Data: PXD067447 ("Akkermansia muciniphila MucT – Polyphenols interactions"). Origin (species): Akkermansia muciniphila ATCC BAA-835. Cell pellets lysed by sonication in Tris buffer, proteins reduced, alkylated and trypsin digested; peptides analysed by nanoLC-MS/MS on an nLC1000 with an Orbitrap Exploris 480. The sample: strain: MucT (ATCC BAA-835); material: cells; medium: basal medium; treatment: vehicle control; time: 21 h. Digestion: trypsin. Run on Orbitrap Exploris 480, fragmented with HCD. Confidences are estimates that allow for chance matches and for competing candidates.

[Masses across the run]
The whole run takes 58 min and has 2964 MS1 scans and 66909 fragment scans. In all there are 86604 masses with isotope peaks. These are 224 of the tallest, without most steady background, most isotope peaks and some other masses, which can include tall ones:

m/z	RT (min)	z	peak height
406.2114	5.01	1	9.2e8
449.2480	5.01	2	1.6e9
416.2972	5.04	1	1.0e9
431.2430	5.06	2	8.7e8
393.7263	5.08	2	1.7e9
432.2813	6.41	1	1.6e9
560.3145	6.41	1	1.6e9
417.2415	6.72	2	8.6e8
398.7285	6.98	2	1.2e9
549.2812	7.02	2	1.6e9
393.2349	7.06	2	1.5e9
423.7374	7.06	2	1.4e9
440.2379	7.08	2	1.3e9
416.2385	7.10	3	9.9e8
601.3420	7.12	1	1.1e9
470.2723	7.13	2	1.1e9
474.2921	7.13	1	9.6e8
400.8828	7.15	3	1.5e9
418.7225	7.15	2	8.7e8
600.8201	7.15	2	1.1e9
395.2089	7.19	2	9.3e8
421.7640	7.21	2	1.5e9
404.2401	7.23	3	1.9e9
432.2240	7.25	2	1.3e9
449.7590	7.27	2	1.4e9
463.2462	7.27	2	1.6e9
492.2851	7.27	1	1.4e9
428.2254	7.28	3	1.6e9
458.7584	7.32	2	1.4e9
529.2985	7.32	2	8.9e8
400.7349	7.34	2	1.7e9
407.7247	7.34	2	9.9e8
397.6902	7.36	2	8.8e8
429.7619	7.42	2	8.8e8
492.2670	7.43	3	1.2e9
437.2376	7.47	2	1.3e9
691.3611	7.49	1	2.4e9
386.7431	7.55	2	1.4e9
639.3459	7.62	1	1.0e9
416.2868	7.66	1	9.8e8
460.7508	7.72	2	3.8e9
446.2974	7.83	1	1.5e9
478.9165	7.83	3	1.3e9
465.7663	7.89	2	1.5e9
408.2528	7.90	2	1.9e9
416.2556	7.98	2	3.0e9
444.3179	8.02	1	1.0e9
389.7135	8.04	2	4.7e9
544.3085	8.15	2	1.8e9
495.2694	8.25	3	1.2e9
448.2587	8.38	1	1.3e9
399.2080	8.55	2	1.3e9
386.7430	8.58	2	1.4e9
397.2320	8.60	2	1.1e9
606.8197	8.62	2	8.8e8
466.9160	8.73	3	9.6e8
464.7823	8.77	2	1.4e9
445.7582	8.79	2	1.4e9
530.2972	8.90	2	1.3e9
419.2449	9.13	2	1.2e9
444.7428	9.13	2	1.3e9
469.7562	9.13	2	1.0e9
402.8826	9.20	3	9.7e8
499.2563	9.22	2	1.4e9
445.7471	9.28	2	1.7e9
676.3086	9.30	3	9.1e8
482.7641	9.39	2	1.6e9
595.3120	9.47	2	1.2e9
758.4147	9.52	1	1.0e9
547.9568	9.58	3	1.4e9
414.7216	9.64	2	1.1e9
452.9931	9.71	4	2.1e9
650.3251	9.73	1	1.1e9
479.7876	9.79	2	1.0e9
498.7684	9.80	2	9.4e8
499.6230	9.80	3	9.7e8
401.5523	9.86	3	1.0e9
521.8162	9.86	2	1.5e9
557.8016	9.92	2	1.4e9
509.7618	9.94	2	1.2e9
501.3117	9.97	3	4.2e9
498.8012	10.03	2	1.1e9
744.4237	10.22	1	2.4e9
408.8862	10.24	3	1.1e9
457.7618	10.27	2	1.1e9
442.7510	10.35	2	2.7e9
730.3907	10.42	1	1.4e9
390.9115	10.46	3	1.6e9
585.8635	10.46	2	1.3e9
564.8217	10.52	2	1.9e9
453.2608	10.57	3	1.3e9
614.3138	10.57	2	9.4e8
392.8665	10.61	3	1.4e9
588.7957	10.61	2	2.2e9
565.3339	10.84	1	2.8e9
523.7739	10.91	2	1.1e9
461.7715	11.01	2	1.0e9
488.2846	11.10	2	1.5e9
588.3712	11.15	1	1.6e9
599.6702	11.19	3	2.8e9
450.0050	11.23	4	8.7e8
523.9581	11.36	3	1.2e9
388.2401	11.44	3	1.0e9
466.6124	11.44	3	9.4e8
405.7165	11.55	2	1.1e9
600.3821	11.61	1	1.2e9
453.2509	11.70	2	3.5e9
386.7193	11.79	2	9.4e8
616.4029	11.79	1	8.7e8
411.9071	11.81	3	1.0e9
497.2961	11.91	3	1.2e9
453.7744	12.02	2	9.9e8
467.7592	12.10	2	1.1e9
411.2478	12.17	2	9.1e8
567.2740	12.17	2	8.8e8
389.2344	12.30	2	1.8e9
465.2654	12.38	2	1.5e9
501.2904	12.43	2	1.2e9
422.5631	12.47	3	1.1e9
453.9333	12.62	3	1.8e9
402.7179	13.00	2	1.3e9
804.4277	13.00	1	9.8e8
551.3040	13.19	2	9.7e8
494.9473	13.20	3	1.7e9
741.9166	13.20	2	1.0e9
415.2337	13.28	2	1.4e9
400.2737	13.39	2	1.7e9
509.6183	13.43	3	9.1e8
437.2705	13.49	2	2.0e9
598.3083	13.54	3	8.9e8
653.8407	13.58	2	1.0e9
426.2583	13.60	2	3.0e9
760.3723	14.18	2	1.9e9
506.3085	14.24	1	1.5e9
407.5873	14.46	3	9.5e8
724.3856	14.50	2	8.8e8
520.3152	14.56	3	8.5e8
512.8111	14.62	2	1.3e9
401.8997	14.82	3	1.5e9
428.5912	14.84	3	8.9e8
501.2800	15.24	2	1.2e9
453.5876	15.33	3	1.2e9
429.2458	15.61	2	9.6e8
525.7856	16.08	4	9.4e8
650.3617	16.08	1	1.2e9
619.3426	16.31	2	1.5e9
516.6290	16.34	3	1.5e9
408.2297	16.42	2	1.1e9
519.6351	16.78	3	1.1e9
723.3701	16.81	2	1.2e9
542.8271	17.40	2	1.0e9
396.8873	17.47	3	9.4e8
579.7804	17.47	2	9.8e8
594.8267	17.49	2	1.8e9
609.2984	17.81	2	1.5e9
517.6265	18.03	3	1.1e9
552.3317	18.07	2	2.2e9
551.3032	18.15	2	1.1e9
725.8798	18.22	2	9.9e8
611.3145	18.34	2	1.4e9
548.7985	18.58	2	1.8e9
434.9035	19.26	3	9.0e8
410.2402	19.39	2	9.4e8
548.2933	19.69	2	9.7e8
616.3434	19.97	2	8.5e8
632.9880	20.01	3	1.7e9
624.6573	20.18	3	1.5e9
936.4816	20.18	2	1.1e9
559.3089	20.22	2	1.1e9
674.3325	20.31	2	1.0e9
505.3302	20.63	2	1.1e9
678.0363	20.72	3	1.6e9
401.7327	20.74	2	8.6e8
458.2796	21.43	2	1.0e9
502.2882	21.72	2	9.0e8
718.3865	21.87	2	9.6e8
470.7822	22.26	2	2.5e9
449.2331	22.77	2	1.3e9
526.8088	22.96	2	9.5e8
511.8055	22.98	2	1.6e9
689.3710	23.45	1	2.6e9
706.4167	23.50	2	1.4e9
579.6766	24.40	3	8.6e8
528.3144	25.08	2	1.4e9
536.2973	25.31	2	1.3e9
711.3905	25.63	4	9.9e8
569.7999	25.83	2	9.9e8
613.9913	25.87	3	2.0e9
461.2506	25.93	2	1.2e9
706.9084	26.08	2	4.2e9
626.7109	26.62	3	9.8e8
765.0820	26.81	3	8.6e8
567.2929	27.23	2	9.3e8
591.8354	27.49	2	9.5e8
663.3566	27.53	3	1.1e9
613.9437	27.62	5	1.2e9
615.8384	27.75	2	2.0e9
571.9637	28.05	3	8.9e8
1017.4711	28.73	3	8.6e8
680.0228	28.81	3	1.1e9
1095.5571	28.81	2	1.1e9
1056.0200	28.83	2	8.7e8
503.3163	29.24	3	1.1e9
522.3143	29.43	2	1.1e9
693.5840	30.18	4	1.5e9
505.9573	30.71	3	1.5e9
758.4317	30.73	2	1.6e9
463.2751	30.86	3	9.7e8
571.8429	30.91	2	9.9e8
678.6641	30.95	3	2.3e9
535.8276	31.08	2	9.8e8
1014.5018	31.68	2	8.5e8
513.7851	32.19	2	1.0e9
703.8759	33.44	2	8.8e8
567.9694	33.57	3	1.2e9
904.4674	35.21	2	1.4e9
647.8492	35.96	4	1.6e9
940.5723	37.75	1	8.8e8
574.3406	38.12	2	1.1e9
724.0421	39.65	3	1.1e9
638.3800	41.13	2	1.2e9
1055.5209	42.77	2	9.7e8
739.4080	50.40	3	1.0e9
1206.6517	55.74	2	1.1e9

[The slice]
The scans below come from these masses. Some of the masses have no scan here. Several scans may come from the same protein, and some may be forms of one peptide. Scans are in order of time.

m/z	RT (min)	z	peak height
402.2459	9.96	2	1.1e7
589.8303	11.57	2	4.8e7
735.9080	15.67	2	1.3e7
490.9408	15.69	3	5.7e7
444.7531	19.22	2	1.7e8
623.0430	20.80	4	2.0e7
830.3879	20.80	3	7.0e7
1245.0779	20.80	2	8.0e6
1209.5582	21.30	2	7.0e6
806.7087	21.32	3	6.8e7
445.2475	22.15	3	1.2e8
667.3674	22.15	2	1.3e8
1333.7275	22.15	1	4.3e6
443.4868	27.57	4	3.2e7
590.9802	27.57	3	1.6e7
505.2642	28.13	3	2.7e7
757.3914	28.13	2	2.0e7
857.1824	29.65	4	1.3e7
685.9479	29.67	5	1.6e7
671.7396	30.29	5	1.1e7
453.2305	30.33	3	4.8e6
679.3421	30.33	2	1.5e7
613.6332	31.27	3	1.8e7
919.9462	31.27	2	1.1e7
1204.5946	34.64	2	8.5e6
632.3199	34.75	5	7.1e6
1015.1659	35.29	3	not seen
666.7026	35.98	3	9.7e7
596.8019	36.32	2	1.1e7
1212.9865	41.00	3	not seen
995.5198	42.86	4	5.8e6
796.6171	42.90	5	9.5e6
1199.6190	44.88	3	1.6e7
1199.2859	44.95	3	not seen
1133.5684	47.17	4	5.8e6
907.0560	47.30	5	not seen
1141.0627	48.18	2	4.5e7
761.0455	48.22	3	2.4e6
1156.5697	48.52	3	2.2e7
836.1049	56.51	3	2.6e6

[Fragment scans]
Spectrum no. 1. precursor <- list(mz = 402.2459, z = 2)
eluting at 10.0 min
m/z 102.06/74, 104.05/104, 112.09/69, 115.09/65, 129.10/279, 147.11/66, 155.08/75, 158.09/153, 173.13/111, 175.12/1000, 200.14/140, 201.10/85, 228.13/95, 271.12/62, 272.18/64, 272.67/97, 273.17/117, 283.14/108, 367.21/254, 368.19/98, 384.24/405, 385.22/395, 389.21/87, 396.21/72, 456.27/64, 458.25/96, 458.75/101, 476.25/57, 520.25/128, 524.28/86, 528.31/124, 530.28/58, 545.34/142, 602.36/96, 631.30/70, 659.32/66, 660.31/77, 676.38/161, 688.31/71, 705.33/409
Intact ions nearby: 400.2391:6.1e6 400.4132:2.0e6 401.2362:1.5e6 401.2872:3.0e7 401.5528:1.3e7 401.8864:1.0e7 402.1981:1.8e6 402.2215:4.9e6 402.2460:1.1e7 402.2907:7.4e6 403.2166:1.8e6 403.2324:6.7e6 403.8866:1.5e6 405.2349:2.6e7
Matched peaks: 175.12 [y1], 158.09 [y1-NH3], 112.09 [immonium R-NH3]
Top hit: KVSTRGR
Match confidence: possible, 60%
Protein: Transcriptional regulator, BadM/Rrf2 family (Amuc_2012, B2UP51), if the peptide is right

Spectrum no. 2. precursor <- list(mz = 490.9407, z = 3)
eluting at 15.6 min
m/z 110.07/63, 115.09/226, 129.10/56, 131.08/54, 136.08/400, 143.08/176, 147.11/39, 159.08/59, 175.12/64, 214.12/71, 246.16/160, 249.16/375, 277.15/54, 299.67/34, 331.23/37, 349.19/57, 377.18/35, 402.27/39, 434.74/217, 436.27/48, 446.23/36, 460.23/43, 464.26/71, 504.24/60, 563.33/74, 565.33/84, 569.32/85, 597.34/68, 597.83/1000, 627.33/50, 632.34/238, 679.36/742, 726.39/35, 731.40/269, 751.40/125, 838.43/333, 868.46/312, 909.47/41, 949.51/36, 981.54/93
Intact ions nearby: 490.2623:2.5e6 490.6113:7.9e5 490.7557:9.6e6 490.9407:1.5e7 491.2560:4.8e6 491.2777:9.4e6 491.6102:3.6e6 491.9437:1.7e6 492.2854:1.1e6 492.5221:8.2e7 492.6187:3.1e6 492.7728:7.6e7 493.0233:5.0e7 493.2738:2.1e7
Matched peaks: 175.12 [y1], 246.16 [y2], 504.24 [y4], 632.34 [y5], 731.40 [y6], 868.46 [y7], 434.74 [y7++], 981.54 [y8], 569.32 [y10++], 597.83 [y11++], 679.36 [y12++], 277.15 [b2], 249.16 [a2], 214.12 [GGV internal], 377.18 [YGGV internal], 110.07 [immonium H], 136.08 [immonium Y]
Top hit: IYGGVLHVKEEAR
Match confidence: confident, 99%
Protein: Uncharacterized protein (Amuc_2133, B2UPR4)
Probably mixed in: AASADYAALK/2 at m/z 490.76, with 143.08 [b2], 147.11 [y1], 331.23 [y3], 402.27 [y4], 565.33 [y5], 751.40 [y7], 838.43 [y8], 909.47 [y9]

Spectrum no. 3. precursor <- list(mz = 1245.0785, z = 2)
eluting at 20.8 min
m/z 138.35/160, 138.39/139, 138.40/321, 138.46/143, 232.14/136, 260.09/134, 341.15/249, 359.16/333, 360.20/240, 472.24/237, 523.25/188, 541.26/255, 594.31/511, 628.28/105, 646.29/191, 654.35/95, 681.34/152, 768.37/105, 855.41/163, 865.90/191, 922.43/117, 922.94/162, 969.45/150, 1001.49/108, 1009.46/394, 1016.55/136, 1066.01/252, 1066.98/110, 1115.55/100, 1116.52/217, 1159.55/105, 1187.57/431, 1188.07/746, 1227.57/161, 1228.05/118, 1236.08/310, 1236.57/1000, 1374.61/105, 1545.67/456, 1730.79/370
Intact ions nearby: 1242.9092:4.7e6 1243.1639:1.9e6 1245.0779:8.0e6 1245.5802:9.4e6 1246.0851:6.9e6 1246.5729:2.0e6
Matched peaks: 232.14 [y2], 360.20 [y4], 594.31 [y6], 681.34 [y7], 768.37 [y8], 855.41 [y9], 969.45 [y10], 1116.52 [y11], 1374.61 [y13], 1545.67 [y15], 1730.79 [y17], 865.90 [y17++], 922.43 [y18++], 1009.46 [y19++], 1066.01 [y20++], 1187.57 [y23++], 260.09 [b3], 359.16 [b4], 472.24 [b5], 646.29 [b6], 1115.55 [b11], 341.15 [b4-H2O], 628.28 [b6-H2O], 1227.57 [b12-NH3], 1236.08 [prec-H2O++], 1236.57 [prec-NH3++], 922.94 [y18++ isotope], 1188.07 [y23++ isotope]
Top hit: DGSVIC[Propionamide]IGKGNEEFNSSSPHGAGR
Match confidence: probable, 90%
Protein: 3'-phosphate/5'-hydroxy nucleic acid ligase (Amuc_0909, B2UQK6)

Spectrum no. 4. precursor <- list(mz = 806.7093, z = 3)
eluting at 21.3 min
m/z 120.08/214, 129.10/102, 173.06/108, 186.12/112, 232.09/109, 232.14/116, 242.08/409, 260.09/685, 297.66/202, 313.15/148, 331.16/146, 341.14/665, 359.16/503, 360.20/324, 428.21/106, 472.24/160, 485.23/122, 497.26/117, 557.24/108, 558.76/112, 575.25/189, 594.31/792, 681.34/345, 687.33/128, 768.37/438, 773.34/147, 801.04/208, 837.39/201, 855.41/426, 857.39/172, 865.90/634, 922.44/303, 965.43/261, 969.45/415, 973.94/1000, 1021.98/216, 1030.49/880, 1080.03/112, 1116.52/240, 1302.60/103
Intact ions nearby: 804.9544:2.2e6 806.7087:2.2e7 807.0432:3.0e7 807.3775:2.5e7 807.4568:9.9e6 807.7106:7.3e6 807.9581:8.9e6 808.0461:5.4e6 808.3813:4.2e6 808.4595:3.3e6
Against scan 3, this peptide measures about 71.04 Da lighter. The peaks in common include scan 3's y6, y7, y8, y9, y10, y11, y17++ and y18++. Shifted by that mass, divided by the ion's charge: scan 3's b6 to 575.25, y19++ to 973.94, y20++ to 1030.49.
Matched peaks: 232.14 [y2], 360.20 [y4], 497.26 [y5], 594.31 [y6], 297.66 [y6++], 681.34 [y7], 768.37 [y8], 855.41 [y9], 428.21 [y9++], 969.45 [y10], 485.23 [y10++], 1116.52 [y11], 558.76 [y11++], 773.34 [y15++], 837.39 [y16++], 865.90 [y17++], 922.44 [y18++], 973.94 [y19++], 1030.49 [y20++], 1080.03 [y21++], 173.06 [b2], 260.09 [b3], 359.16 [b4], 472.24 [b5], 575.25 [b6], 1302.60 [b13], 857.39 [y17-NH3++], 965.43 [y19-NH3++], 1021.98 [y20-NH3++], 242.08 [b3-H2O], 341.14 [b4-H2O], 557.24 [b6-H2O], 232.09 [a3], 331.16 [a4], 801.04 [prec-NH3+++], 186.12 [GK internal], 120.08 [immonium F]
Top hit: DGSVICIGKGNEEFNSSSPHGAGR
Match confidence: confident, 99%
Protein: 3'-phosphate/5'-hydroxy nucleic acid ligase (Amuc_0909, B2UQK6)

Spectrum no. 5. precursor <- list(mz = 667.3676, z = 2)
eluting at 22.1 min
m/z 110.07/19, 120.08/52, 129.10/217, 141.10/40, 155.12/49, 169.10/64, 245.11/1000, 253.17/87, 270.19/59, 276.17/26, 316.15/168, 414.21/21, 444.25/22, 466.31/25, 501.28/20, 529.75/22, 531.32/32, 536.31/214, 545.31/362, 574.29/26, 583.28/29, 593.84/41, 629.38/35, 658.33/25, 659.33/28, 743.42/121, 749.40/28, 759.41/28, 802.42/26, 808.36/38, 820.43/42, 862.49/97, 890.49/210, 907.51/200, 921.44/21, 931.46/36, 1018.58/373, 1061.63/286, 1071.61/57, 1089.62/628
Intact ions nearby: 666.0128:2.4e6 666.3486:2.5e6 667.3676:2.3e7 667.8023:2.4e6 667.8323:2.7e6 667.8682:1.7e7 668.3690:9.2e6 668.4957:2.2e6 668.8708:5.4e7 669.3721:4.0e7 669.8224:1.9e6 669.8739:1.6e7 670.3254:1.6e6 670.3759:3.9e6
Matched peaks: 245.11 [y2], 316.15 [y3], 444.25 [y4], 270.19 [b2], 466.31 [b4], 629.38 [b5], 743.42 [b6], 890.49 [b7], 1018.58 [b8], 1089.62 [b9], 545.31 [b9++], 593.84 [b10++], 574.29 [y5-NH3], 253.17 [b2-NH3], 501.28 [b8-NH3++], 1071.61 [b9-H2O], 536.31 [b9-H2O++], 862.49 [a7], 1061.63 [a9], 141.10 [AP-CO internal], 169.10 [AP internal], 276.17 [FK internal], 749.40 [PVYNFK internal], 120.08 [immonium F]
Top hit: IRPVYNFKAPE
Match confidence: confident, 99%
Protein: 3'-phosphate/5'-hydroxy nucleic acid ligase (Amuc_0909, B2UQK6)

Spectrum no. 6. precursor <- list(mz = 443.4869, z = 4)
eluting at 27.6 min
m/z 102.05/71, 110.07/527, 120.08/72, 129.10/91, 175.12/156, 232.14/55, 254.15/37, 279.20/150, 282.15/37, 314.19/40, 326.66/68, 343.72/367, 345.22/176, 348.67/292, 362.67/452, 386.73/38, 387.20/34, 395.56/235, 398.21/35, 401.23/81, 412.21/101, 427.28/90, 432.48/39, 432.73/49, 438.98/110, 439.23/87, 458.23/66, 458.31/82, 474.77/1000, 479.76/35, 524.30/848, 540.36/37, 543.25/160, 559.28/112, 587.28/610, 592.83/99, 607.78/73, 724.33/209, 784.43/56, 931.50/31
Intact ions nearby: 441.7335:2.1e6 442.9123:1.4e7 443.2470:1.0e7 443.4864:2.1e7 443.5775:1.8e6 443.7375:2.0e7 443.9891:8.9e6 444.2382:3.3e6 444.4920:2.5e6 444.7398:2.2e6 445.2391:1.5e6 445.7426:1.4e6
Matched peaks: 175.12 [y1], 279.20 [y4++], 343.72 [y5++], 401.23 [y6++], 474.77 [y7++], 524.30 [y8++], 592.83 [y9++], 395.56 [y9+++], 387.20 [b3], 458.23 [b4], 587.28 [b5], 724.33 [b6], 362.67 [b6++], 412.21 [b7++], 543.25 [b9++], 607.78 [b10++], 314.19 [y2-NH3], 427.28 [y3-NH3], 540.36 [y4-NH3], 784.43 [y6-NH3], 931.50 [y7-NH3], 559.28 [a5], 438.98 [prec-H2O++++], 439.23 [prec-NH3++++], 102.05 [immonium E], 110.07 [immonium H], 120.08 [immonium F]
Top hit: TREAEHVFDELLRR
Match confidence: confident, 99%
Protein: Uncharacterized protein (Amuc_2133, B2UPR4)

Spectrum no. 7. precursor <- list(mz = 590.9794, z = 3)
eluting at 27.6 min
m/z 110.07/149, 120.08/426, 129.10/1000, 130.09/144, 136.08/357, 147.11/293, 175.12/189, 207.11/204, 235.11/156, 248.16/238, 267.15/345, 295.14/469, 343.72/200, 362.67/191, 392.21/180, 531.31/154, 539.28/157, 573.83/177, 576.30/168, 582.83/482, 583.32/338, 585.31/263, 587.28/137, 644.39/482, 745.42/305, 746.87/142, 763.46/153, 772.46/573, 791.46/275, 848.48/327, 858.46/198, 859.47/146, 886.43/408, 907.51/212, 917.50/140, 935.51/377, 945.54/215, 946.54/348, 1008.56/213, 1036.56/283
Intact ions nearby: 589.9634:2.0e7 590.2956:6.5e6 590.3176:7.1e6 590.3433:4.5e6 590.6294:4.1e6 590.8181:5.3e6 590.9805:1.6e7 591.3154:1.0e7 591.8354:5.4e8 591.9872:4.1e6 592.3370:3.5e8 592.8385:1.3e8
Same neutral mass as scan 6, in a different charge state and at about the same time. The peaks in common include that scan's b5, b6++, y1 and y5++.
Matched peaks: 175.12 [y1], 343.72 [y5++], 587.28 [b5], 362.67 [b6++], 585.31 [prec-NH3+++], 110.07 [immonium H], 120.08 [immonium F]
Top hit: TREAEHVFDELLRR
Match confidence: probable, 90%
Protein: Uncharacterized protein (Amuc_2133, B2UPR4)
Probably mixed in: RFGVALFGSTK/2 at m/z 591.84, with 147.11 [y1], 248.16 [y2], 392.21 [y4], 531.31 [b5], 539.28 [y5], 644.39 [b6], 791.46 [b7], 848.48 [b8], 935.51 [b9], 1036.56 [b10]

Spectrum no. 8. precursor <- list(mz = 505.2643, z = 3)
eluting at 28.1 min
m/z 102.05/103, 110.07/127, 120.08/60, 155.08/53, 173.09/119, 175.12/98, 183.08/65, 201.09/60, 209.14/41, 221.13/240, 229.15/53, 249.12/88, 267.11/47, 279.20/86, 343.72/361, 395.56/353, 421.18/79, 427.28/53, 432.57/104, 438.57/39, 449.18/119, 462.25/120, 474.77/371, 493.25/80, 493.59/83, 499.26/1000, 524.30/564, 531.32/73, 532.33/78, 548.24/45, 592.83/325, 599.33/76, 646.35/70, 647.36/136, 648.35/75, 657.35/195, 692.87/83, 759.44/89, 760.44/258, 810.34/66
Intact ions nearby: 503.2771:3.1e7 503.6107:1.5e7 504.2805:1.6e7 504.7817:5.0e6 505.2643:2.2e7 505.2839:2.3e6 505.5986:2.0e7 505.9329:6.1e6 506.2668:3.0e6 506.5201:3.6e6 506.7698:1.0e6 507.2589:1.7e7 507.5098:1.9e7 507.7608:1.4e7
Compared with scan 6, this peptide measures about 257.15 Da lighter. The peaks in common include scan 6's y1, y4++, y5++, y7++, y8++, y9++ and y9+++. Shifted by that mass: that scan's b4 to 201.09 (b2 here).
Matched peaks: 175.12 [y1], 279.20 [y4++], 343.72 [y5++], 474.77 [y7++], 524.30 [y8++], 592.83 [y9++], 395.56 [y9+++], 657.35 [y10++], 438.57 [y10+++], 692.87 [y11++], 462.25 [y11+++], 201.09 [b2], 427.28 [y3-NH3], 648.35 [y10-H2O++], 183.08 [b2-H2O], 449.18 [b4-H2O], 548.24 [b5-H2O], 810.34 [b7-H2O], 102.05 [a1], 173.09 [a2], 499.26 [prec-H2O+++], 267.11 [EH internal], 110.07 [immonium H], 120.08 [immonium F]
Top hit: EAEHVFDELLRR
Match confidence: confident, 99%
Protein: Uncharacterized protein (Amuc_2133, B2UPR4)

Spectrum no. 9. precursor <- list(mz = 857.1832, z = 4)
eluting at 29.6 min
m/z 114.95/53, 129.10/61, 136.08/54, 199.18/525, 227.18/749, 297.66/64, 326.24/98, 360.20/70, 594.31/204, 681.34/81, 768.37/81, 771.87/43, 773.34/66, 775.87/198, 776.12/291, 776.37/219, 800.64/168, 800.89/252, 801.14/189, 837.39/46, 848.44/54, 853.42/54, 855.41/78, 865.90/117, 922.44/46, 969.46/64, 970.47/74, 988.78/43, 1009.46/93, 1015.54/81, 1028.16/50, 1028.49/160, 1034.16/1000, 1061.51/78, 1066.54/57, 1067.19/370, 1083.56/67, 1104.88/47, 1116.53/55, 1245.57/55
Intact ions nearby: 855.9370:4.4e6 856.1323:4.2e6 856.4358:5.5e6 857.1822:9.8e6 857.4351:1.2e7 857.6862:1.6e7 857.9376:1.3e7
Against scan 3, the neutral mass is about 936.56 Da heavier. Recurring here: that scan's y7, y8, y9, y10, y11, y17++, y18++ and y19++.
Matched peaks: 360.20 [y4], 594.31 [y6], 297.66 [y6++], 681.34 [y7], 768.37 [y8], 855.41 [y9], 969.46 [y10], 1116.53 [y11], 1245.57 [y12], 773.34 [y15++], 837.39 [y16++], 865.90 [y17++], 922.44 [y18++], 1009.46 [y19++], 1034.16 [y29+++], 775.87 [y29++++], 1067.19 [y30+++], 800.64 [y30++++], 1104.88 [y31+++], 227.18 [b2], 326.24 [b3], 199.18 [a2], 776.12 [y29++++ isotope], 776.37 [y29++++ 2nd isotope], 800.89 [y30++++ isotope], 801.14 [y30++++ 2nd isotope], 970.47 [y10 isotope]
Top hit: LIVPLNMRDGSVIC[Propionamide]IGKGNEEFNSSSPHGAGR
Match confidence: probable, 85%
Protein: 3'-phosphate/5'-hydroxy nucleic acid ligase (Amuc_0909, B2UQK6)

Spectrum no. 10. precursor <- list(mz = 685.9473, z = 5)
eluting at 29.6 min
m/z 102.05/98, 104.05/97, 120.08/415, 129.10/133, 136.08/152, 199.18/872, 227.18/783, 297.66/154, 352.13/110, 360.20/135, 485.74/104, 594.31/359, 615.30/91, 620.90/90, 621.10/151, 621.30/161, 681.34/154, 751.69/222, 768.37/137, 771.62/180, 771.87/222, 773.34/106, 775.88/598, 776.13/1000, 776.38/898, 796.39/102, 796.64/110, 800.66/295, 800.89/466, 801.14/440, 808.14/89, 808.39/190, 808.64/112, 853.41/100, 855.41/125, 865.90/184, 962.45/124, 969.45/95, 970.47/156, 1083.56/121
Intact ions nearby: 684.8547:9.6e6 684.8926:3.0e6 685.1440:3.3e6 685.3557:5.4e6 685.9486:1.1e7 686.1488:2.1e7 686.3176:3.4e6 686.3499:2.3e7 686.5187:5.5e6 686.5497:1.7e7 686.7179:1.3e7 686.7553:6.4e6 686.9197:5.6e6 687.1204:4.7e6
Matched peaks: 360.20 [y4], 594.31 [y6], 297.66 [y6++], 681.34 [y7], 768.37 [y8], 855.41 [y9], 969.45 [y10], 773.34 [y15++], 865.90 [y17++], 615.30 [y18+++], 620.90 [y29^5], 227.18 [b2], 199.18 [a2], 102.05 [immonium E], 104.05 [immonium M], 120.08 [immonium F], 621.10 [y29^5 isotope], 621.30 [y29^5 2nd isotope]
Top hit: LIVPLNMRDGSVIC[Propionamide]IGKGNEEFNSSSPHGAGR
Match confidence: unlikely, 30%
Protein: 3'-phosphate/5'-hydroxy nucleic acid ligase (Amuc_0909, B2UQK6), if the peptide is right

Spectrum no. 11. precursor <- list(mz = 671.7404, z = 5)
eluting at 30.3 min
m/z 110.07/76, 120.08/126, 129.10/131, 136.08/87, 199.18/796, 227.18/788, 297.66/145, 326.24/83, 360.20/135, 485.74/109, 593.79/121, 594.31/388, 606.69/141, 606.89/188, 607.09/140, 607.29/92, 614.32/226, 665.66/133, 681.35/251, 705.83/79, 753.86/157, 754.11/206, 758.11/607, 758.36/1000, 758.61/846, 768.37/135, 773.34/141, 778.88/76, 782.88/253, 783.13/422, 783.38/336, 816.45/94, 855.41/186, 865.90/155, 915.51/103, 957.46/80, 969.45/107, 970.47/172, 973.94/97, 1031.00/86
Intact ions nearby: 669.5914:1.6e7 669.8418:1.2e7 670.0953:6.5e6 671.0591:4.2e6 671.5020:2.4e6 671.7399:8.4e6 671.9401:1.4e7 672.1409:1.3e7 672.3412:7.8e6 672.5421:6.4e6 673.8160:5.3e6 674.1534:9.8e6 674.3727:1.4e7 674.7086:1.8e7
Compared with scan 9, the neutral mass is about 71.04 Da lighter. The peaks in common include that scan's y4, y6, y6++, y8, y9, y10, y15++ and y17++. Moved by the same mass, divided by the ion's charge: that scan's y19++ to 973.94.
Matched peaks: 360.20 [y4], 594.31 [y6], 297.66 [y6++], 768.37 [y8], 855.41 [y9], 969.45 [y10], 773.34 [y15++], 865.90 [y17++], 973.94 [y19++], 606.69 [y29^5], 227.18 [b2], 326.24 [b3], 199.18 [a2], 110.07 [immonium H], 120.08 [immonium F], 606.89 [y29^5 isotope], 607.09 [y29^5 2nd isotope], 607.29 [y29^5 3rd isotope]
Top hit: LIVPLNMRDGSVICIGKGNEEFNSSSPHGAGR
Match confidence: probable, 90%
Protein: 3'-phosphate/5'-hydroxy nucleic acid ligase (Amuc_0909, B2UQK6)

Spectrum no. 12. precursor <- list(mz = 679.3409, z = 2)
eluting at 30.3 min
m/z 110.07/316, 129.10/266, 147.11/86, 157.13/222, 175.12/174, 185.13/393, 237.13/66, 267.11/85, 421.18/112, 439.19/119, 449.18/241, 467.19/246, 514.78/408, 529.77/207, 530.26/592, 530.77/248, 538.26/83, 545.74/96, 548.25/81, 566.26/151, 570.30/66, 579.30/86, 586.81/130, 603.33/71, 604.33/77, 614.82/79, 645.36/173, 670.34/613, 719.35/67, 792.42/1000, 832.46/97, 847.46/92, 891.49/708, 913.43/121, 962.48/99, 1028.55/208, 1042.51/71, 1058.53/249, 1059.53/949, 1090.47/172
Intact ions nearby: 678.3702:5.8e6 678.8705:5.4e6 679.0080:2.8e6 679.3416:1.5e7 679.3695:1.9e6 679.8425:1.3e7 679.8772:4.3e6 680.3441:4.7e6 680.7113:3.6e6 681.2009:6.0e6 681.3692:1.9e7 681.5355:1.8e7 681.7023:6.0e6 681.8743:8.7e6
Against scan 8, this peptide measures about 156.10 Da lighter. The peaks in common include that scan's y1. Shifted by that mass, divided by the ion's charge: scan 8's y9++ to 514.78 (y8++ here), y10++ to 579.30 (y9++ here), y11++ to 614.82 (y10++ here).
Matched peaks: 175.12 [y1], 645.36 [y5], 792.42 [y6], 891.49 [y7], 1028.55 [y8], 514.78 [y8++], 579.30 [y9++], 614.82 [y10++], 467.19 [b4], 566.26 [b5], 570.30 [y9-H2O++], 449.18 [b4-H2O], 548.25 [b5-H2O], 439.19 [a4], 538.26 [a5], 670.34 [prec-H2O++], 237.13 [HV internal], 267.11 [EH internal], 110.07 [immonium H]
Top hit: EAEHVFDELLR
Match confidence: confident, 99%
Protein: Uncharacterized protein (Amuc_2133, B2UPR4)

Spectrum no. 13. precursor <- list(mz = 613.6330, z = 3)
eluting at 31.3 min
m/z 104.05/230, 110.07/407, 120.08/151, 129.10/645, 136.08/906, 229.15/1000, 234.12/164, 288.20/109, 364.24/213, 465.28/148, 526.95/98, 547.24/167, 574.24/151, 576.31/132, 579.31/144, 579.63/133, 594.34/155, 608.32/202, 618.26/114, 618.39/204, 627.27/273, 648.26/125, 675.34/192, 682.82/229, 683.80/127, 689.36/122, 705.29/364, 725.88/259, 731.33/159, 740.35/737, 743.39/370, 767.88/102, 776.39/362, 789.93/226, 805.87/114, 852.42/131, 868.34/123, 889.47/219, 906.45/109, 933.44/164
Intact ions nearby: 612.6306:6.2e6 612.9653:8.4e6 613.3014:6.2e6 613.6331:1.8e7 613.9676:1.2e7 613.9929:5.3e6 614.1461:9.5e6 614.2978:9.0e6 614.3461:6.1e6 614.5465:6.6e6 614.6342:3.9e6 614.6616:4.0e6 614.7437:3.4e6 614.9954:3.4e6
Matched peaks: 229.15 [y2], 933.44 [y9], 364.24 [b3], 465.28 [b4], 743.39 [b6], 906.45 [b7], 740.35 [b13++], 805.87 [b14++], 594.34 [b5-H2O], 104.05 [immonium M], 110.07 [immonium H], 120.08 [immonium F], 136.08 [immonium Y]
Top hit: LLHTFMYGGSEKDMPI
Match confidence: probable, 90%
Protein: Uncharacterized protein (Amuc_2133, B2UPR4)
Probably mixed in: NFKAEVYVLTKEEGGR/3 at m/z 613.99, with 675.34 [y6], 689.36 [b6], 776.39 [y7], 852.42 [b7], 889.47 [y8]

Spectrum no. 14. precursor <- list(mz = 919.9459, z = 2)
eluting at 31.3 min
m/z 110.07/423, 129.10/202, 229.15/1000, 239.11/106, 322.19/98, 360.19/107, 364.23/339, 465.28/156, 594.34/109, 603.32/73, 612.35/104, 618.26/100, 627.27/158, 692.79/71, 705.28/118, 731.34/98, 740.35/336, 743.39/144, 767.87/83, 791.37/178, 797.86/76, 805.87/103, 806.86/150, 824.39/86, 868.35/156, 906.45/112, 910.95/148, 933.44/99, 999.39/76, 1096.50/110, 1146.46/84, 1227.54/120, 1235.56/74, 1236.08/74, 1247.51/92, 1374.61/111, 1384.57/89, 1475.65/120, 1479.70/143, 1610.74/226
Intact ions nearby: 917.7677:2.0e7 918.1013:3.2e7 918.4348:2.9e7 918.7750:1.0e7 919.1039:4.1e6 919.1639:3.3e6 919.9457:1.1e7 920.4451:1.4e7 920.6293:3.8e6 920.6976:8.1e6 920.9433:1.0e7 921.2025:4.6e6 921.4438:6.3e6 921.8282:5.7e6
The same neutral mass as scan 13, in a different charge state and at about the same time. Shared peaks include scan 13's b3, b4, b6, b7, b13++, b14++, y2 and y9.
Matched peaks: 229.15 [y2], 360.19 [y3], 603.32 [y5], 933.44 [y9], 1096.50 [y10], 1227.54 [y11], 1374.61 [y12], 1475.65 [y13], 806.86 [y14++], 364.23 [b3], 465.28 [b4], 612.35 [b5], 743.39 [b6], 906.45 [b7], 1479.70 [b13], 740.35 [b13++], 1610.74 [b14], 805.87 [b14++], 797.86 [y14-H2O++], 594.34 [b5-H2O], 731.34 [b13-H2O++], 910.95 [prec-H2O++], 239.11 [HT internal], 110.07 [immonium H]
Top hit: LLHTFMYGGSEKDMPI
Match confidence: confident, 99%
Protein: Uncharacterized protein (Amuc_2133, B2UPR4)

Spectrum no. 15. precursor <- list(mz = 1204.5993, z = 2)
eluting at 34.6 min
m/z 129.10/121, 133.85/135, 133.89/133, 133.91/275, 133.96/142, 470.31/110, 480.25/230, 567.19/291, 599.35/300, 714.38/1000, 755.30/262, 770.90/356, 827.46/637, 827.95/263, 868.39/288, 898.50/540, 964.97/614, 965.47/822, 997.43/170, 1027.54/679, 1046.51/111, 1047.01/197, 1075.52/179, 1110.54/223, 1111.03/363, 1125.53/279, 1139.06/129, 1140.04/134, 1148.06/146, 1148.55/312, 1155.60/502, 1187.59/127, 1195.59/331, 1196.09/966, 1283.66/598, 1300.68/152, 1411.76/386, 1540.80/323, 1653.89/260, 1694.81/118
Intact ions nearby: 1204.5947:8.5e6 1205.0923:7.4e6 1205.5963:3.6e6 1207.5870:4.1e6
Matched peaks: 480.25 [y5], 755.30 [y8], 868.39 [y9], 997.43 [y10], 1125.53 [y11], 1694.81 [y16], 470.31 [b4], 599.35 [b5], 714.38 [b6], 827.46 [b7], 898.50 [b8], 1027.54 [b9], 1155.60 [b10], 1283.66 [b11], 1411.76 [b12], 1540.80 [b13], 770.90 [b13++], 1653.89 [b14], 964.97 [b17++], 1046.51 [b18++], 1110.54 [b20++], 1195.59 [prec-H2O++], 1196.09 [prec-NH3++], 965.47 [b17++ isotope], 1047.01 [b18++ isotope], 1111.03 [b20++ isotope]
Top hit: RVTLEDLAEQQKEIGCDYGAGI
Match confidence: confident, 99%
Protein: Transcriptional regulator, BadM/Rrf2 family (Amuc_2012, B2UP51)

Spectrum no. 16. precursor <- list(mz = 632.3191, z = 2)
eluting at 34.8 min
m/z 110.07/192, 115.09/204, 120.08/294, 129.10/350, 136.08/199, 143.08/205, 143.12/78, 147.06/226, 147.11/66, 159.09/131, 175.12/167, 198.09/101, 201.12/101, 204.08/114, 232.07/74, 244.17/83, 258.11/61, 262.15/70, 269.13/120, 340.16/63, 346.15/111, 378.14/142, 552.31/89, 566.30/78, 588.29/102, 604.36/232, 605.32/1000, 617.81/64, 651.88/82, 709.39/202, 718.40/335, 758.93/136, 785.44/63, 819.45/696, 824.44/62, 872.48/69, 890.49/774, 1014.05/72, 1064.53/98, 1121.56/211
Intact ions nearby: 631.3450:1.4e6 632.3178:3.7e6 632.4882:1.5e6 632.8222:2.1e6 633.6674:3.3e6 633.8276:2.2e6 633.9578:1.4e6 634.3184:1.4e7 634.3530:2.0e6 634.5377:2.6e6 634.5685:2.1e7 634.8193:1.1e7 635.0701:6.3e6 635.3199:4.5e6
Matched peaks: 175.12 [y1], 605.32 [y4], 718.40 [y5], 819.45 [y6], 890.49 [y7], 1064.53 [y8], 1121.56 [y9], 143.08 [b2], 588.29 [y4-NH3], 872.48 [y7-H2O], 115.09 [a2], 204.08 [GC[Propionamide]-CO internal], 232.07 [GC[Propionamide] internal], 120.08 [immonium F], 159.09 [immonium W]
Top hit: AAGC[Propionamide]ATLPFWR
Match confidence: probable, 90%
Protein: Transcriptional regulator, BadM/Rrf2 family (Amuc_2012, B2UP51)

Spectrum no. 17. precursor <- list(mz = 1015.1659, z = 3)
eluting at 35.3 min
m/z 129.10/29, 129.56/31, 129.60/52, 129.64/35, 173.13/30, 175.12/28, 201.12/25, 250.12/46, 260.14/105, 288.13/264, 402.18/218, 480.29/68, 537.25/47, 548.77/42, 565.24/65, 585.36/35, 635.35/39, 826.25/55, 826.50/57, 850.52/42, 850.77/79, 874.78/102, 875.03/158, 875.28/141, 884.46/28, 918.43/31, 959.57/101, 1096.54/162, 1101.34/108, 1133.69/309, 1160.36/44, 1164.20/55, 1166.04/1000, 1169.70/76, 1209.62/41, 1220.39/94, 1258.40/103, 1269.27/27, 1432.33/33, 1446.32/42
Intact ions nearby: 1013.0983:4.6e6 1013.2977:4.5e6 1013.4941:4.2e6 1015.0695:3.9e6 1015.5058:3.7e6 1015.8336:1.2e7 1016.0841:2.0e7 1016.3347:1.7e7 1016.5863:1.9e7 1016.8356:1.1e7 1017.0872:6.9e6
Matched peaks: nothing assigned
Top hit: no confident match
Part of the spectrum fits: TWNYPPPPVIIRPQPPPPRPVPPSPIPLPVKPSLYR/4 at m/z 1015.83, with 175.12 [y1], 288.13 [b2], 402.18 [b3], 565.24 [b4], 635.35 [y5], 959.57 [y8], 1169.70 [y10]

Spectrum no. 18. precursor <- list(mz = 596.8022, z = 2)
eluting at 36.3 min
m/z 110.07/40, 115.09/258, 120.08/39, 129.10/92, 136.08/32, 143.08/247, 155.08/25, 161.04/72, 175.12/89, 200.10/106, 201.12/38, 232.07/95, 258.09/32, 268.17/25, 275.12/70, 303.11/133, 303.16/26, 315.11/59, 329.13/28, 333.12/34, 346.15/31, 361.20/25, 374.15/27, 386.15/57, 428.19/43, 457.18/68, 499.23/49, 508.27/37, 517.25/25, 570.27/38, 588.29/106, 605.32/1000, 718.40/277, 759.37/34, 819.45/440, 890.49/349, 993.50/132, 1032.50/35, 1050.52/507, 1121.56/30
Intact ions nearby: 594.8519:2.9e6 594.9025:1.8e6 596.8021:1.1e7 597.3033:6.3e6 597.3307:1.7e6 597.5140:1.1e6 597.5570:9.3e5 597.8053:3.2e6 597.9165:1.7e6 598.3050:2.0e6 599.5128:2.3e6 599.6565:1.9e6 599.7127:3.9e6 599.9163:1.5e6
Against scan 16, the neutral mass is about 71.03 Da lighter. Recurring here: scan 16's b2, y1, y4, y5, y6 and y7. Shifted by that mass: scan 16's y8 to 993.50, y9 to 1050.52.
Matched peaks: 175.12 [y1], 361.20 [y2], 508.27 [y3], 605.32 [y4], 718.40 [y5], 819.45 [y6], 890.49 [y7], 993.50 [y8], 1050.52 [y9], 1121.56 [y10], 143.08 [b2], 200.10 [b3], 303.11 [b4], 374.15 [b5], 1032.50 [y9-H2O], 517.25 [y9-NH3++], 457.18 [b6-H2O], 570.27 [b7-H2O], 115.09 [a2], 275.12 [a4], 346.15 [a5], 161.04 [GC internal], 232.07 [AGC internal], 333.12 [GCAT internal], 120.08 [immonium F]
Top hit: AAGCATLPFWR
Match confidence: confident, 99%
Protein: Transcriptional regulator, BadM/Rrf2 family (Amuc_2012, B2UP51)

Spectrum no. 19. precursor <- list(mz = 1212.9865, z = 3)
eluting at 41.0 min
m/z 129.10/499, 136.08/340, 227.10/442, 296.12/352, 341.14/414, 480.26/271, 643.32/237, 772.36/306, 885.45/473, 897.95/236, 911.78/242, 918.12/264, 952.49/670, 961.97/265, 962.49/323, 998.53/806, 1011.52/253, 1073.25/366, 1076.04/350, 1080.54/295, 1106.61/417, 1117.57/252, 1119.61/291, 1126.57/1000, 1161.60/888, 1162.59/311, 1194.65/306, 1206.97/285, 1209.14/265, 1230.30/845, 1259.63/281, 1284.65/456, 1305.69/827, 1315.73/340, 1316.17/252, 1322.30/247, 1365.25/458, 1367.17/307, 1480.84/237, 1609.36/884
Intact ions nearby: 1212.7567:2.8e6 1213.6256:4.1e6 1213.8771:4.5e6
Matched peaks: nothing assigned
Top hit: unidentified

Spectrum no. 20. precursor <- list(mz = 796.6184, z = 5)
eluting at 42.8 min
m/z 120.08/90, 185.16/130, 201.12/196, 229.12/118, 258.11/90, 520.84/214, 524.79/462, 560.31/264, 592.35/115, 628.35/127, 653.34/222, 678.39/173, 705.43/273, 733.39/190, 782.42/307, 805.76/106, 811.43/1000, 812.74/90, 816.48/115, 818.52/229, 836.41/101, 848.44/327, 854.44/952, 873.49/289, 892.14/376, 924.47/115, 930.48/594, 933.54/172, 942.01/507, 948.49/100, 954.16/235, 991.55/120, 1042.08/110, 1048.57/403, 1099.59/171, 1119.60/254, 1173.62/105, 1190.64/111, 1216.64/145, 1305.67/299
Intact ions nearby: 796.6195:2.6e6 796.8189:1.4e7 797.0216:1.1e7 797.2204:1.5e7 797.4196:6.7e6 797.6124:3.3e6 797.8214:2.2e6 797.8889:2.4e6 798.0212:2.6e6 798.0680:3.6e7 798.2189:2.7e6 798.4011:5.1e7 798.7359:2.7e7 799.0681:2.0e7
Matched peaks: 520.84 [y9++], 678.39 [y12++], 873.49 [y15++], 942.01 [y16++], 628.35 [y16+++], 991.55 [y17++], 1042.08 [y18++], 1099.59 [y19++], 733.39 [y19+++], 782.42 [y20+++], 1216.64 [y21++], 811.43 [y21+++], 854.44 [y22+++], 892.14 [y23+++], 930.48 [y24+++], 954.16 [y25+++], 592.35 [b5], 705.43 [b6], 818.52 [b7], 933.54 [b8], 1048.57 [b9], 524.79 [b9++], 1119.60 [b10], 560.31 [b10++], 1190.64 [b11], 1305.67 [b12], 653.34 [b12++], 185.16 [a2], 201.12 [TV internal], 229.12 [LD internal], 258.11 [DAA internal], 120.08 [immonium F]
Top hit: VILHELLDDAADLESFDTVHNYIAEDQIIRKGAVR
Match confidence: confident, 99%
Protein: 3'-phosphate/5'-hydroxy nucleic acid ligase (Amuc_0909, B2UQK6)

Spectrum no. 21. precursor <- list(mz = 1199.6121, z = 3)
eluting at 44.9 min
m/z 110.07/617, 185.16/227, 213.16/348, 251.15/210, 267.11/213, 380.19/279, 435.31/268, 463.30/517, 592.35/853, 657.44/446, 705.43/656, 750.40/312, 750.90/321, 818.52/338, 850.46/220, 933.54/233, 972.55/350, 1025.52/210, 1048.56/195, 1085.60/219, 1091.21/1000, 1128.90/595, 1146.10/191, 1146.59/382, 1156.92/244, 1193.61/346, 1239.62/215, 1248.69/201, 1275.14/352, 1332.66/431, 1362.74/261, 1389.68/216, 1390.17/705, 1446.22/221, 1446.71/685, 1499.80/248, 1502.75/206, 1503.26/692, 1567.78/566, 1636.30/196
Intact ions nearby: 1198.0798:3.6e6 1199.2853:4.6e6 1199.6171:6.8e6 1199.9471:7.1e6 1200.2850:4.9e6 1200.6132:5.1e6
Matched peaks: nothing assigned
Top hit: not identified

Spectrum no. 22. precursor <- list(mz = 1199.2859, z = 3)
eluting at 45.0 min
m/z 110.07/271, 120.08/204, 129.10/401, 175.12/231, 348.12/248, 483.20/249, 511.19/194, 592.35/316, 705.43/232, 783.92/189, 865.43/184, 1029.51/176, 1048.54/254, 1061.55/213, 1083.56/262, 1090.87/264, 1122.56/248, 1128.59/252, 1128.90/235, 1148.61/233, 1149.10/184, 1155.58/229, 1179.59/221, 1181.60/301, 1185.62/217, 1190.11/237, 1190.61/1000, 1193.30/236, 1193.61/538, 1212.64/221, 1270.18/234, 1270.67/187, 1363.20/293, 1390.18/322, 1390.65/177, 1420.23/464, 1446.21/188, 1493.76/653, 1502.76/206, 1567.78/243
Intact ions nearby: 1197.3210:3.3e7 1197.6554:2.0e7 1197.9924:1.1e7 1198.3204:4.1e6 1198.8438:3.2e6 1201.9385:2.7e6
Matched peaks: 1446.21 [y25++], 1502.76 [y26++], 1090.87 [y28+++], 592.35 [b5], 705.43 [b6], 129.10 [y1-H2O], 1493.76 [y26-H2O++], 1193.30 [prec-H2O+++], 1193.61 [prec-NH3+++], 110.07 [immonium H], 120.08 [immonium F]
Top hit: VILHELLDDAADLESFDTVHNYIAEDQIIRK
Match confidence: possible, 60%
Protein: 3'-phosphate/5'-hydroxy nucleic acid ligase (Amuc_0909, B2UQK6), if the peptide is right

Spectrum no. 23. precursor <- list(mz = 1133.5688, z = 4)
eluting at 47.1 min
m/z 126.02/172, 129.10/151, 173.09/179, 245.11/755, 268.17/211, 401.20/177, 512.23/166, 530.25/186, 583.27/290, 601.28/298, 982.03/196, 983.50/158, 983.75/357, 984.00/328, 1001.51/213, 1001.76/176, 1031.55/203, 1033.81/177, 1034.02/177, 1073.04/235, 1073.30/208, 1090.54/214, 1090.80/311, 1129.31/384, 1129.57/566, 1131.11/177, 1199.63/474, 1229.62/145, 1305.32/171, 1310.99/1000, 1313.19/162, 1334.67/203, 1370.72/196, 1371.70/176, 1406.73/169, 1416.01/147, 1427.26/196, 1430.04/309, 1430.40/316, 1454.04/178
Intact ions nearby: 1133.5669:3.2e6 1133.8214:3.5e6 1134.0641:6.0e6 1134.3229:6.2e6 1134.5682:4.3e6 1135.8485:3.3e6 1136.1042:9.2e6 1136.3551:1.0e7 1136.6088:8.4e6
Matched peaks: 245.11 [y2], 1131.11 [y19++], 1199.63 [y20++], 1313.19 [y22++], 1370.72 [y23++], 1427.26 [y24++], 1310.99 [y34+++], 1334.67 [y35+++], 1416.01 [y37+++], 1090.54 [y38++++], 173.09 [b2], 401.20 [b4], 530.25 [b5], 601.28 [b6], 268.17 [b3-H2O], 512.23 [b5-H2O], 583.27 [b6-H2O], 1129.31 [prec-NH3++++], 1090.80 [y38++++ isotope], 1129.57 [prec-NH3++++ isotope]
Top hit: ATLDEAPMAYKDGESVLDNIHETAEIVERIRPVYNFKAPE
Match confidence: probable, 90%
Protein: 3'-phosphate/5'-hydroxy nucleic acid ligase (Amuc_0909, B2UQK6)

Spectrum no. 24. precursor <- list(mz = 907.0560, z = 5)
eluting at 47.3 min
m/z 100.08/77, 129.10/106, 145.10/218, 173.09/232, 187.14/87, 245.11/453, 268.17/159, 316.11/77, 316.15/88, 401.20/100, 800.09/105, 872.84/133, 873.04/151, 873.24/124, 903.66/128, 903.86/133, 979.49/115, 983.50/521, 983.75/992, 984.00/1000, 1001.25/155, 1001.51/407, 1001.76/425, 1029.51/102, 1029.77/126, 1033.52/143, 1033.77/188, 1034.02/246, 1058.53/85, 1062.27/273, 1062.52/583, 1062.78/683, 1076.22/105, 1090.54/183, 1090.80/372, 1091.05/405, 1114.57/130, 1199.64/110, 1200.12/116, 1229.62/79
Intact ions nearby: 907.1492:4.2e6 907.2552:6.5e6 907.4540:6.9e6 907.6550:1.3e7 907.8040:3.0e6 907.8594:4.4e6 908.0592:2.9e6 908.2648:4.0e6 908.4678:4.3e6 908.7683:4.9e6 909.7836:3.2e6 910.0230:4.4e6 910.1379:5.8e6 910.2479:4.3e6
Same neutral mass as scan 23, at another charge and at about the same time. Recurring here: that scan's b2, b4, y2 and y20++.
Matched peaks: 245.11 [y2], 316.15 [y3], 1199.64 [y20++], 800.09 [y20+++], 173.09 [b2], 401.20 [b4], 268.17 [b3-H2O], 145.10 [a2], 903.66 [prec-NH3^5], 903.86 [prec-NH3^5 isotope]
Top hit: ATLDEAPMAYKDGESVLDNIHETAEIVERIRPVYNFKAPE
Match confidence: possible, 60%
Protein: 3'-phosphate/5'-hydroxy nucleic acid ligase (Amuc_0909, B2UQK6), if the peptide is right

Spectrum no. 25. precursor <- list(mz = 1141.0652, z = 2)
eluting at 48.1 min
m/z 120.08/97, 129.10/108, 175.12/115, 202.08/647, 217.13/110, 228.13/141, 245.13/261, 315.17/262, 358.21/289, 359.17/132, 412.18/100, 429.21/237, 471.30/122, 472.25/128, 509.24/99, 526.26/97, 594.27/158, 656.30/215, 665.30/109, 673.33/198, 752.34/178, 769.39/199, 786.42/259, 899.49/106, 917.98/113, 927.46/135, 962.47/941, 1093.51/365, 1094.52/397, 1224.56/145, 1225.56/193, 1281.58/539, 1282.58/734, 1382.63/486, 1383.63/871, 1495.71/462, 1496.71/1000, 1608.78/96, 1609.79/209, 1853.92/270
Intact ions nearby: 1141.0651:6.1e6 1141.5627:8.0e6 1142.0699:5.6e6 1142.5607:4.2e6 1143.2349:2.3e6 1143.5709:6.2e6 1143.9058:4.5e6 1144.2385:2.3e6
Matched peaks: 175.12 [y1], 594.27 [y5], 665.30 [y6], 752.34 [y7], 962.47 [y9], 1093.51 [y10], 1224.56 [y11], 1281.58 [y12], 1382.63 [y13], 1495.71 [y14], 1608.78 [y15], 202.08 [b2], 315.17 [b3], 429.21 [b4], 526.26 [b5], 673.33 [b6], 786.42 [b7], 899.49 [b8], 412.18 [b4-NH3], 509.24 [b5-NH3], 656.30 [b6-NH3], 769.39 [b7-NH3], 217.13 [PF-CO internal], 228.13 [NI internal], 245.13 [PF internal], 358.21 [PFI internal], 359.17 [NPF internal], 471.30 [PFIL internal], 120.08 [immonium F], 1094.52 [y10 isotope], 1225.56 [y11 isotope], 1282.58 [y12 isotope]
Top hit: SNINPFILTGMMPLSASSMNR
Match confidence: confident, 99%
Protein: Uncharacterized protein (Amuc_2133, B2UPR4)

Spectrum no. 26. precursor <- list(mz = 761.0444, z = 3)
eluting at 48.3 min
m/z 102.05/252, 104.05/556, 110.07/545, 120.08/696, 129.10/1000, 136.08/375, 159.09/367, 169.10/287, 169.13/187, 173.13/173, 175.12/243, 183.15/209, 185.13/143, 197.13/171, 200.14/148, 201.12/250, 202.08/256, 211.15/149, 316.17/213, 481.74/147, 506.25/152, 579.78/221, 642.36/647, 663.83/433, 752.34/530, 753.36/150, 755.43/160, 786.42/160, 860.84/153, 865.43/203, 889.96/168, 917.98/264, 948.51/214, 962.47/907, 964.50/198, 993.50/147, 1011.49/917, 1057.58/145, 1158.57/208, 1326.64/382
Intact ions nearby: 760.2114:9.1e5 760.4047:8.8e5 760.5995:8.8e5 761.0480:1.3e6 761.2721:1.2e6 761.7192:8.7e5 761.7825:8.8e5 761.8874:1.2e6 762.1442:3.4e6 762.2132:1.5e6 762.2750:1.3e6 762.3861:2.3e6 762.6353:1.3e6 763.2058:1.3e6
The same neutral mass as scan 25, in a different charge state and at about the same time. The peaks in common include scan 25's b2, b7, y1, y7 and y9.
Matched peaks: 175.12 [y1], 752.34 [y7], 865.43 [y8], 962.47 [y9], 481.74 [y9++], 202.08 [b2], 786.42 [b7], 1057.58 [b10], 104.05 [immonium M], 120.08 [immonium F]
Top hit: SNINPFILTGMMPLSASSMNR
Match confidence: probable, 90%
Protein: Uncharacterized protein (Amuc_2133, B2UPR4)

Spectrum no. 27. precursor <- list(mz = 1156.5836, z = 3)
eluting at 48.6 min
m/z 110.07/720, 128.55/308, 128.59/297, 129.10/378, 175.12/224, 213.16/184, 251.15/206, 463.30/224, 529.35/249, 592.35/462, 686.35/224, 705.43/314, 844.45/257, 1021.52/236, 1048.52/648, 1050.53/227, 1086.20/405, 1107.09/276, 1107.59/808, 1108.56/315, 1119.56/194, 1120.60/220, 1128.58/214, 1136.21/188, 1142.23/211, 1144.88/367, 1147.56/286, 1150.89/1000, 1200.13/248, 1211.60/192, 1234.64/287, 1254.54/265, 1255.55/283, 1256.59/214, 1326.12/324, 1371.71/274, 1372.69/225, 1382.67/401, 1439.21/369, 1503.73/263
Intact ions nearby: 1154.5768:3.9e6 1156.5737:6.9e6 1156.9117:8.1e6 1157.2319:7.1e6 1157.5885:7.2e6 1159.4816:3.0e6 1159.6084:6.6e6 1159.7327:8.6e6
Relative to scan 20, this peptide measures about 511.33 Da lighter. Recurring here: scan 20's b5 and b6. Shifted by that mass, divided by the ion's charge: that scan's y16++ to 686.35 (y11++ here).
Matched peaks: 175.12 [y1], 529.35 [y4], 844.45 [y7], 1120.60 [y9], 1234.64 [y10], 1371.71 [y11], 686.35 [y11++], 213.16 [b2], 463.30 [b4], 592.35 [b5], 705.43 [b6], 110.07 [immonium H]
Top hit: VILHELLDDAADLESFDTVHNYIAEDQIIR
Match confidence: probable, 90%
Protein: 3'-phosphate/5'-hydroxy nucleic acid ligase (Amuc_0909, B2UQK6)

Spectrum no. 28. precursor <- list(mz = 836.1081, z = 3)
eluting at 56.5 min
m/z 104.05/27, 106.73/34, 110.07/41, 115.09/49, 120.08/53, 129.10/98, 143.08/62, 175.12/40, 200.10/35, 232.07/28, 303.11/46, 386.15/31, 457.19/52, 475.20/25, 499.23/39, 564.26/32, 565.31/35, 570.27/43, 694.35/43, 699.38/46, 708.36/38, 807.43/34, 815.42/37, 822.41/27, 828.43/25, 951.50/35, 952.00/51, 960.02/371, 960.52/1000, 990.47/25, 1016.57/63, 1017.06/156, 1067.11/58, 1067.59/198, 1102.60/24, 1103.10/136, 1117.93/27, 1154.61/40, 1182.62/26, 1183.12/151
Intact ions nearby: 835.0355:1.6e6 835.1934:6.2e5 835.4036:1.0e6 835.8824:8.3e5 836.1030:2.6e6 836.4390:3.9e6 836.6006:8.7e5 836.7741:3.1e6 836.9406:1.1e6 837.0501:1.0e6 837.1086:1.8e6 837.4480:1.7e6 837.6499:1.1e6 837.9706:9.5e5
Relative to scan 18, this peptide measures about 1313.71 Da heavier. Recurring here: that scan's b2, b3, b4 and y1.
Matched peaks: 175.12 [y1], 565.31 [y4], 694.35 [y5], 807.43 [y6], 960.02 [y15++], 1016.57 [y16++], 1102.60 [y18++], 1182.62 [y20++], 143.08 [b2], 200.10 [b3], 303.11 [b4], 475.20 [b6], 951.50 [y15-NH3++], 457.19 [b6-H2O], 570.27 [b7-H2O], 115.09 [a2], 232.07 [AGC internal], 120.08 [immonium F], 952.00 [y15-NH3++ isotope]
Top hit: AAGCATLPFWRGLQQVIENYLR
Match confidence: probable, 90%
Protein: Transcriptional regulator, BadM/Rrf2 family (Amuc_2012, B2UP51)

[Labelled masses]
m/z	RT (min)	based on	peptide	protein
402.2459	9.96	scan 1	KVSTRGR (uncertain)	Transcriptional regulator, BadM/Rrf2 family (B2UP51), if the peptide is right
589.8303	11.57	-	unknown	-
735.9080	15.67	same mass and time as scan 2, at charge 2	IYGGVLHVKEEAR	Uncharacterized protein (B2UPR4)
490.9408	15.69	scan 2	IYGGVLHVKEEAR	Uncharacterized protein (B2UPR4)
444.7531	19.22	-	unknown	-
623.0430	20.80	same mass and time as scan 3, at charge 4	DGSVIC[Propionamide]IGKGNEEFNSSSPHGAGR	3'-phosphate/5'-hydroxy nucleic acid ligase (B2UQK6)
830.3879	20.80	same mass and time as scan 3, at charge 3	DGSVIC[Propionamide]IGKGNEEFNSSSPHGAGR	3'-phosphate/5'-hydroxy nucleic acid ligase (B2UQK6)
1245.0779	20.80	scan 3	DGSVIC[Propionamide]IGKGNEEFNSSSPHGAGR	3'-phosphate/5'-hydroxy nucleic acid ligase (B2UQK6)
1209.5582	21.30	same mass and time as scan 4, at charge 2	DGSVICIGKGNEEFNSSSPHGAGR	3'-phosphate/5'-hydroxy nucleic acid ligase (B2UQK6)
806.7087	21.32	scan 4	DGSVICIGKGNEEFNSSSPHGAGR	3'-phosphate/5'-hydroxy nucleic acid ligase (B2UQK6)
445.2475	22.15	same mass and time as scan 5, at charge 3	IRPVYNFKAPE	3'-phosphate/5'-hydroxy nucleic acid ligase (B2UQK6)
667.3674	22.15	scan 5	IRPVYNFKAPE	3'-phosphate/5'-hydroxy nucleic acid ligase (B2UQK6)
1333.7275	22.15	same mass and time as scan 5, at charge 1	IRPVYNFKAPE	3'-phosphate/5'-hydroxy nucleic acid ligase (B2UQK6)
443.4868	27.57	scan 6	TREAEHVFDELLRR	Uncharacterized protein (B2UPR4)
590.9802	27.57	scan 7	TREAEHVFDELLRR	Uncharacterized protein (B2UPR4)
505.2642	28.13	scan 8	EAEHVFDELLRR	Uncharacterized protein (B2UPR4)
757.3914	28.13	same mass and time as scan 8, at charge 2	EAEHVFDELLRR	Uncharacterized protein (B2UPR4)
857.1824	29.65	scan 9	LIVPLNMRDGSVIC[Propionamide]IGKGNEEFNSSSPHGAGR	3'-phosphate/5'-hydroxy nucleic acid ligase (B2UQK6)
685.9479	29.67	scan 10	LIVPLNMRDGSVIC[Propionamide]IGKGNEEFNSSSPHGAGR (only a guess)	3'-phosphate/5'-hydroxy nucleic acid ligase (B2UQK6), if the peptide is right
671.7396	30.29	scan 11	LIVPLNMRDGSVICIGKGNEEFNSSSPHGAGR	3'-phosphate/5'-hydroxy nucleic acid ligase (B2UQK6)
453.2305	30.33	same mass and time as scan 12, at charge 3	EAEHVFDELLR	Uncharacterized protein (B2UPR4)
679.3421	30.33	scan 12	EAEHVFDELLR	Uncharacterized protein (B2UPR4)
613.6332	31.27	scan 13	LLHTFMYGGSEKDMPI	Uncharacterized protein (B2UPR4)
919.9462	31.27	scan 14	LLHTFMYGGSEKDMPI	Uncharacterized protein (B2UPR4)
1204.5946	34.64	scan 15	RVTLEDLAEQQKEIGCDYGAGI	Transcriptional regulator, BadM/Rrf2 family (B2UP51)
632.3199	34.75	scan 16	AAGC[Propionamide]ATLPFWR	Transcriptional regulator, BadM/Rrf2 family (B2UP51)
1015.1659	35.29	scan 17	unknown	-
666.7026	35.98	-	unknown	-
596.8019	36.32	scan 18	AAGCATLPFWR	Transcriptional regulator, BadM/Rrf2 family (B2UP51)
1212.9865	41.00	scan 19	unknown	-
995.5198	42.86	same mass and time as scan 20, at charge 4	VILHELLDDAADLESFDTVHNYIAEDQIIRKGAVR	3'-phosphate/5'-hydroxy nucleic acid ligase (B2UQK6)
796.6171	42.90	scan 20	VILHELLDDAADLESFDTVHNYIAEDQIIRKGAVR	3'-phosphate/5'-hydroxy nucleic acid ligase (B2UQK6)
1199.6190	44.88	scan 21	unknown	-
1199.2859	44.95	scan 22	VILHELLDDAADLESFDTVHNYIAEDQIIRK (uncertain)	3'-phosphate/5'-hydroxy nucleic acid ligase (B2UQK6), if the peptide is right
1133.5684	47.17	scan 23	ATLDEAPMAYKDGESVLDNIHETAEIVERIRPVYNFKAPE	3'-phosphate/5'-hydroxy nucleic acid ligase (B2UQK6)
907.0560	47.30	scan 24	ATLDEAPMAYKDGESVLDNIHETAEIVERIRPVYNFKAPE (uncertain)	3'-phosphate/5'-hydroxy nucleic acid ligase (B2UQK6), if the peptide is right
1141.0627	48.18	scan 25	SNINPFILTGMMPLSASSMNR	Uncharacterized protein (B2UPR4)
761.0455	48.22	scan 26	SNINPFILTGMMPLSASSMNR	Uncharacterized protein (B2UPR4)
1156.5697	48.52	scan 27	VILHELLDDAADLESFDTVHNYIAEDQIIR	3'-phosphate/5'-hydroxy nucleic acid ligase (B2UQK6)
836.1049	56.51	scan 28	AAGCATLPFWRGLQQVIENYLR	Transcriptional regulator, BadM/Rrf2 family (B2UP51)

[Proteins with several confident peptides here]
- Scans 2, 6, 7, 8, 12, 13, 14, 25 and 26: 6 peptides of Uncharacterized protein (Amuc_2133, B2UPR4). These scans cover residues 2-22, 173-185, 239-252 and 300-315 of its 315 residues.
- Scans 3, 4, 5, 9, 11, 20, 23 and 27: 6 peptides of 3'-phosphate/5'-hydroxy nucleic acid ligase (Amuc_0909, B2UQK6). These scans cover residues 229-263, 270-301 and 332-371 of its 371 residues. Scans 10, 22 and 24 may belong here too.
- Scans 15, 16, 18 and 28: 3 peptides of Transcriptional regulator, BadM/Rrf2 family (Amuc_2012, B2UP51). These scans cover residues 104-147 of its 147 residues. Scan 1 may belong here too.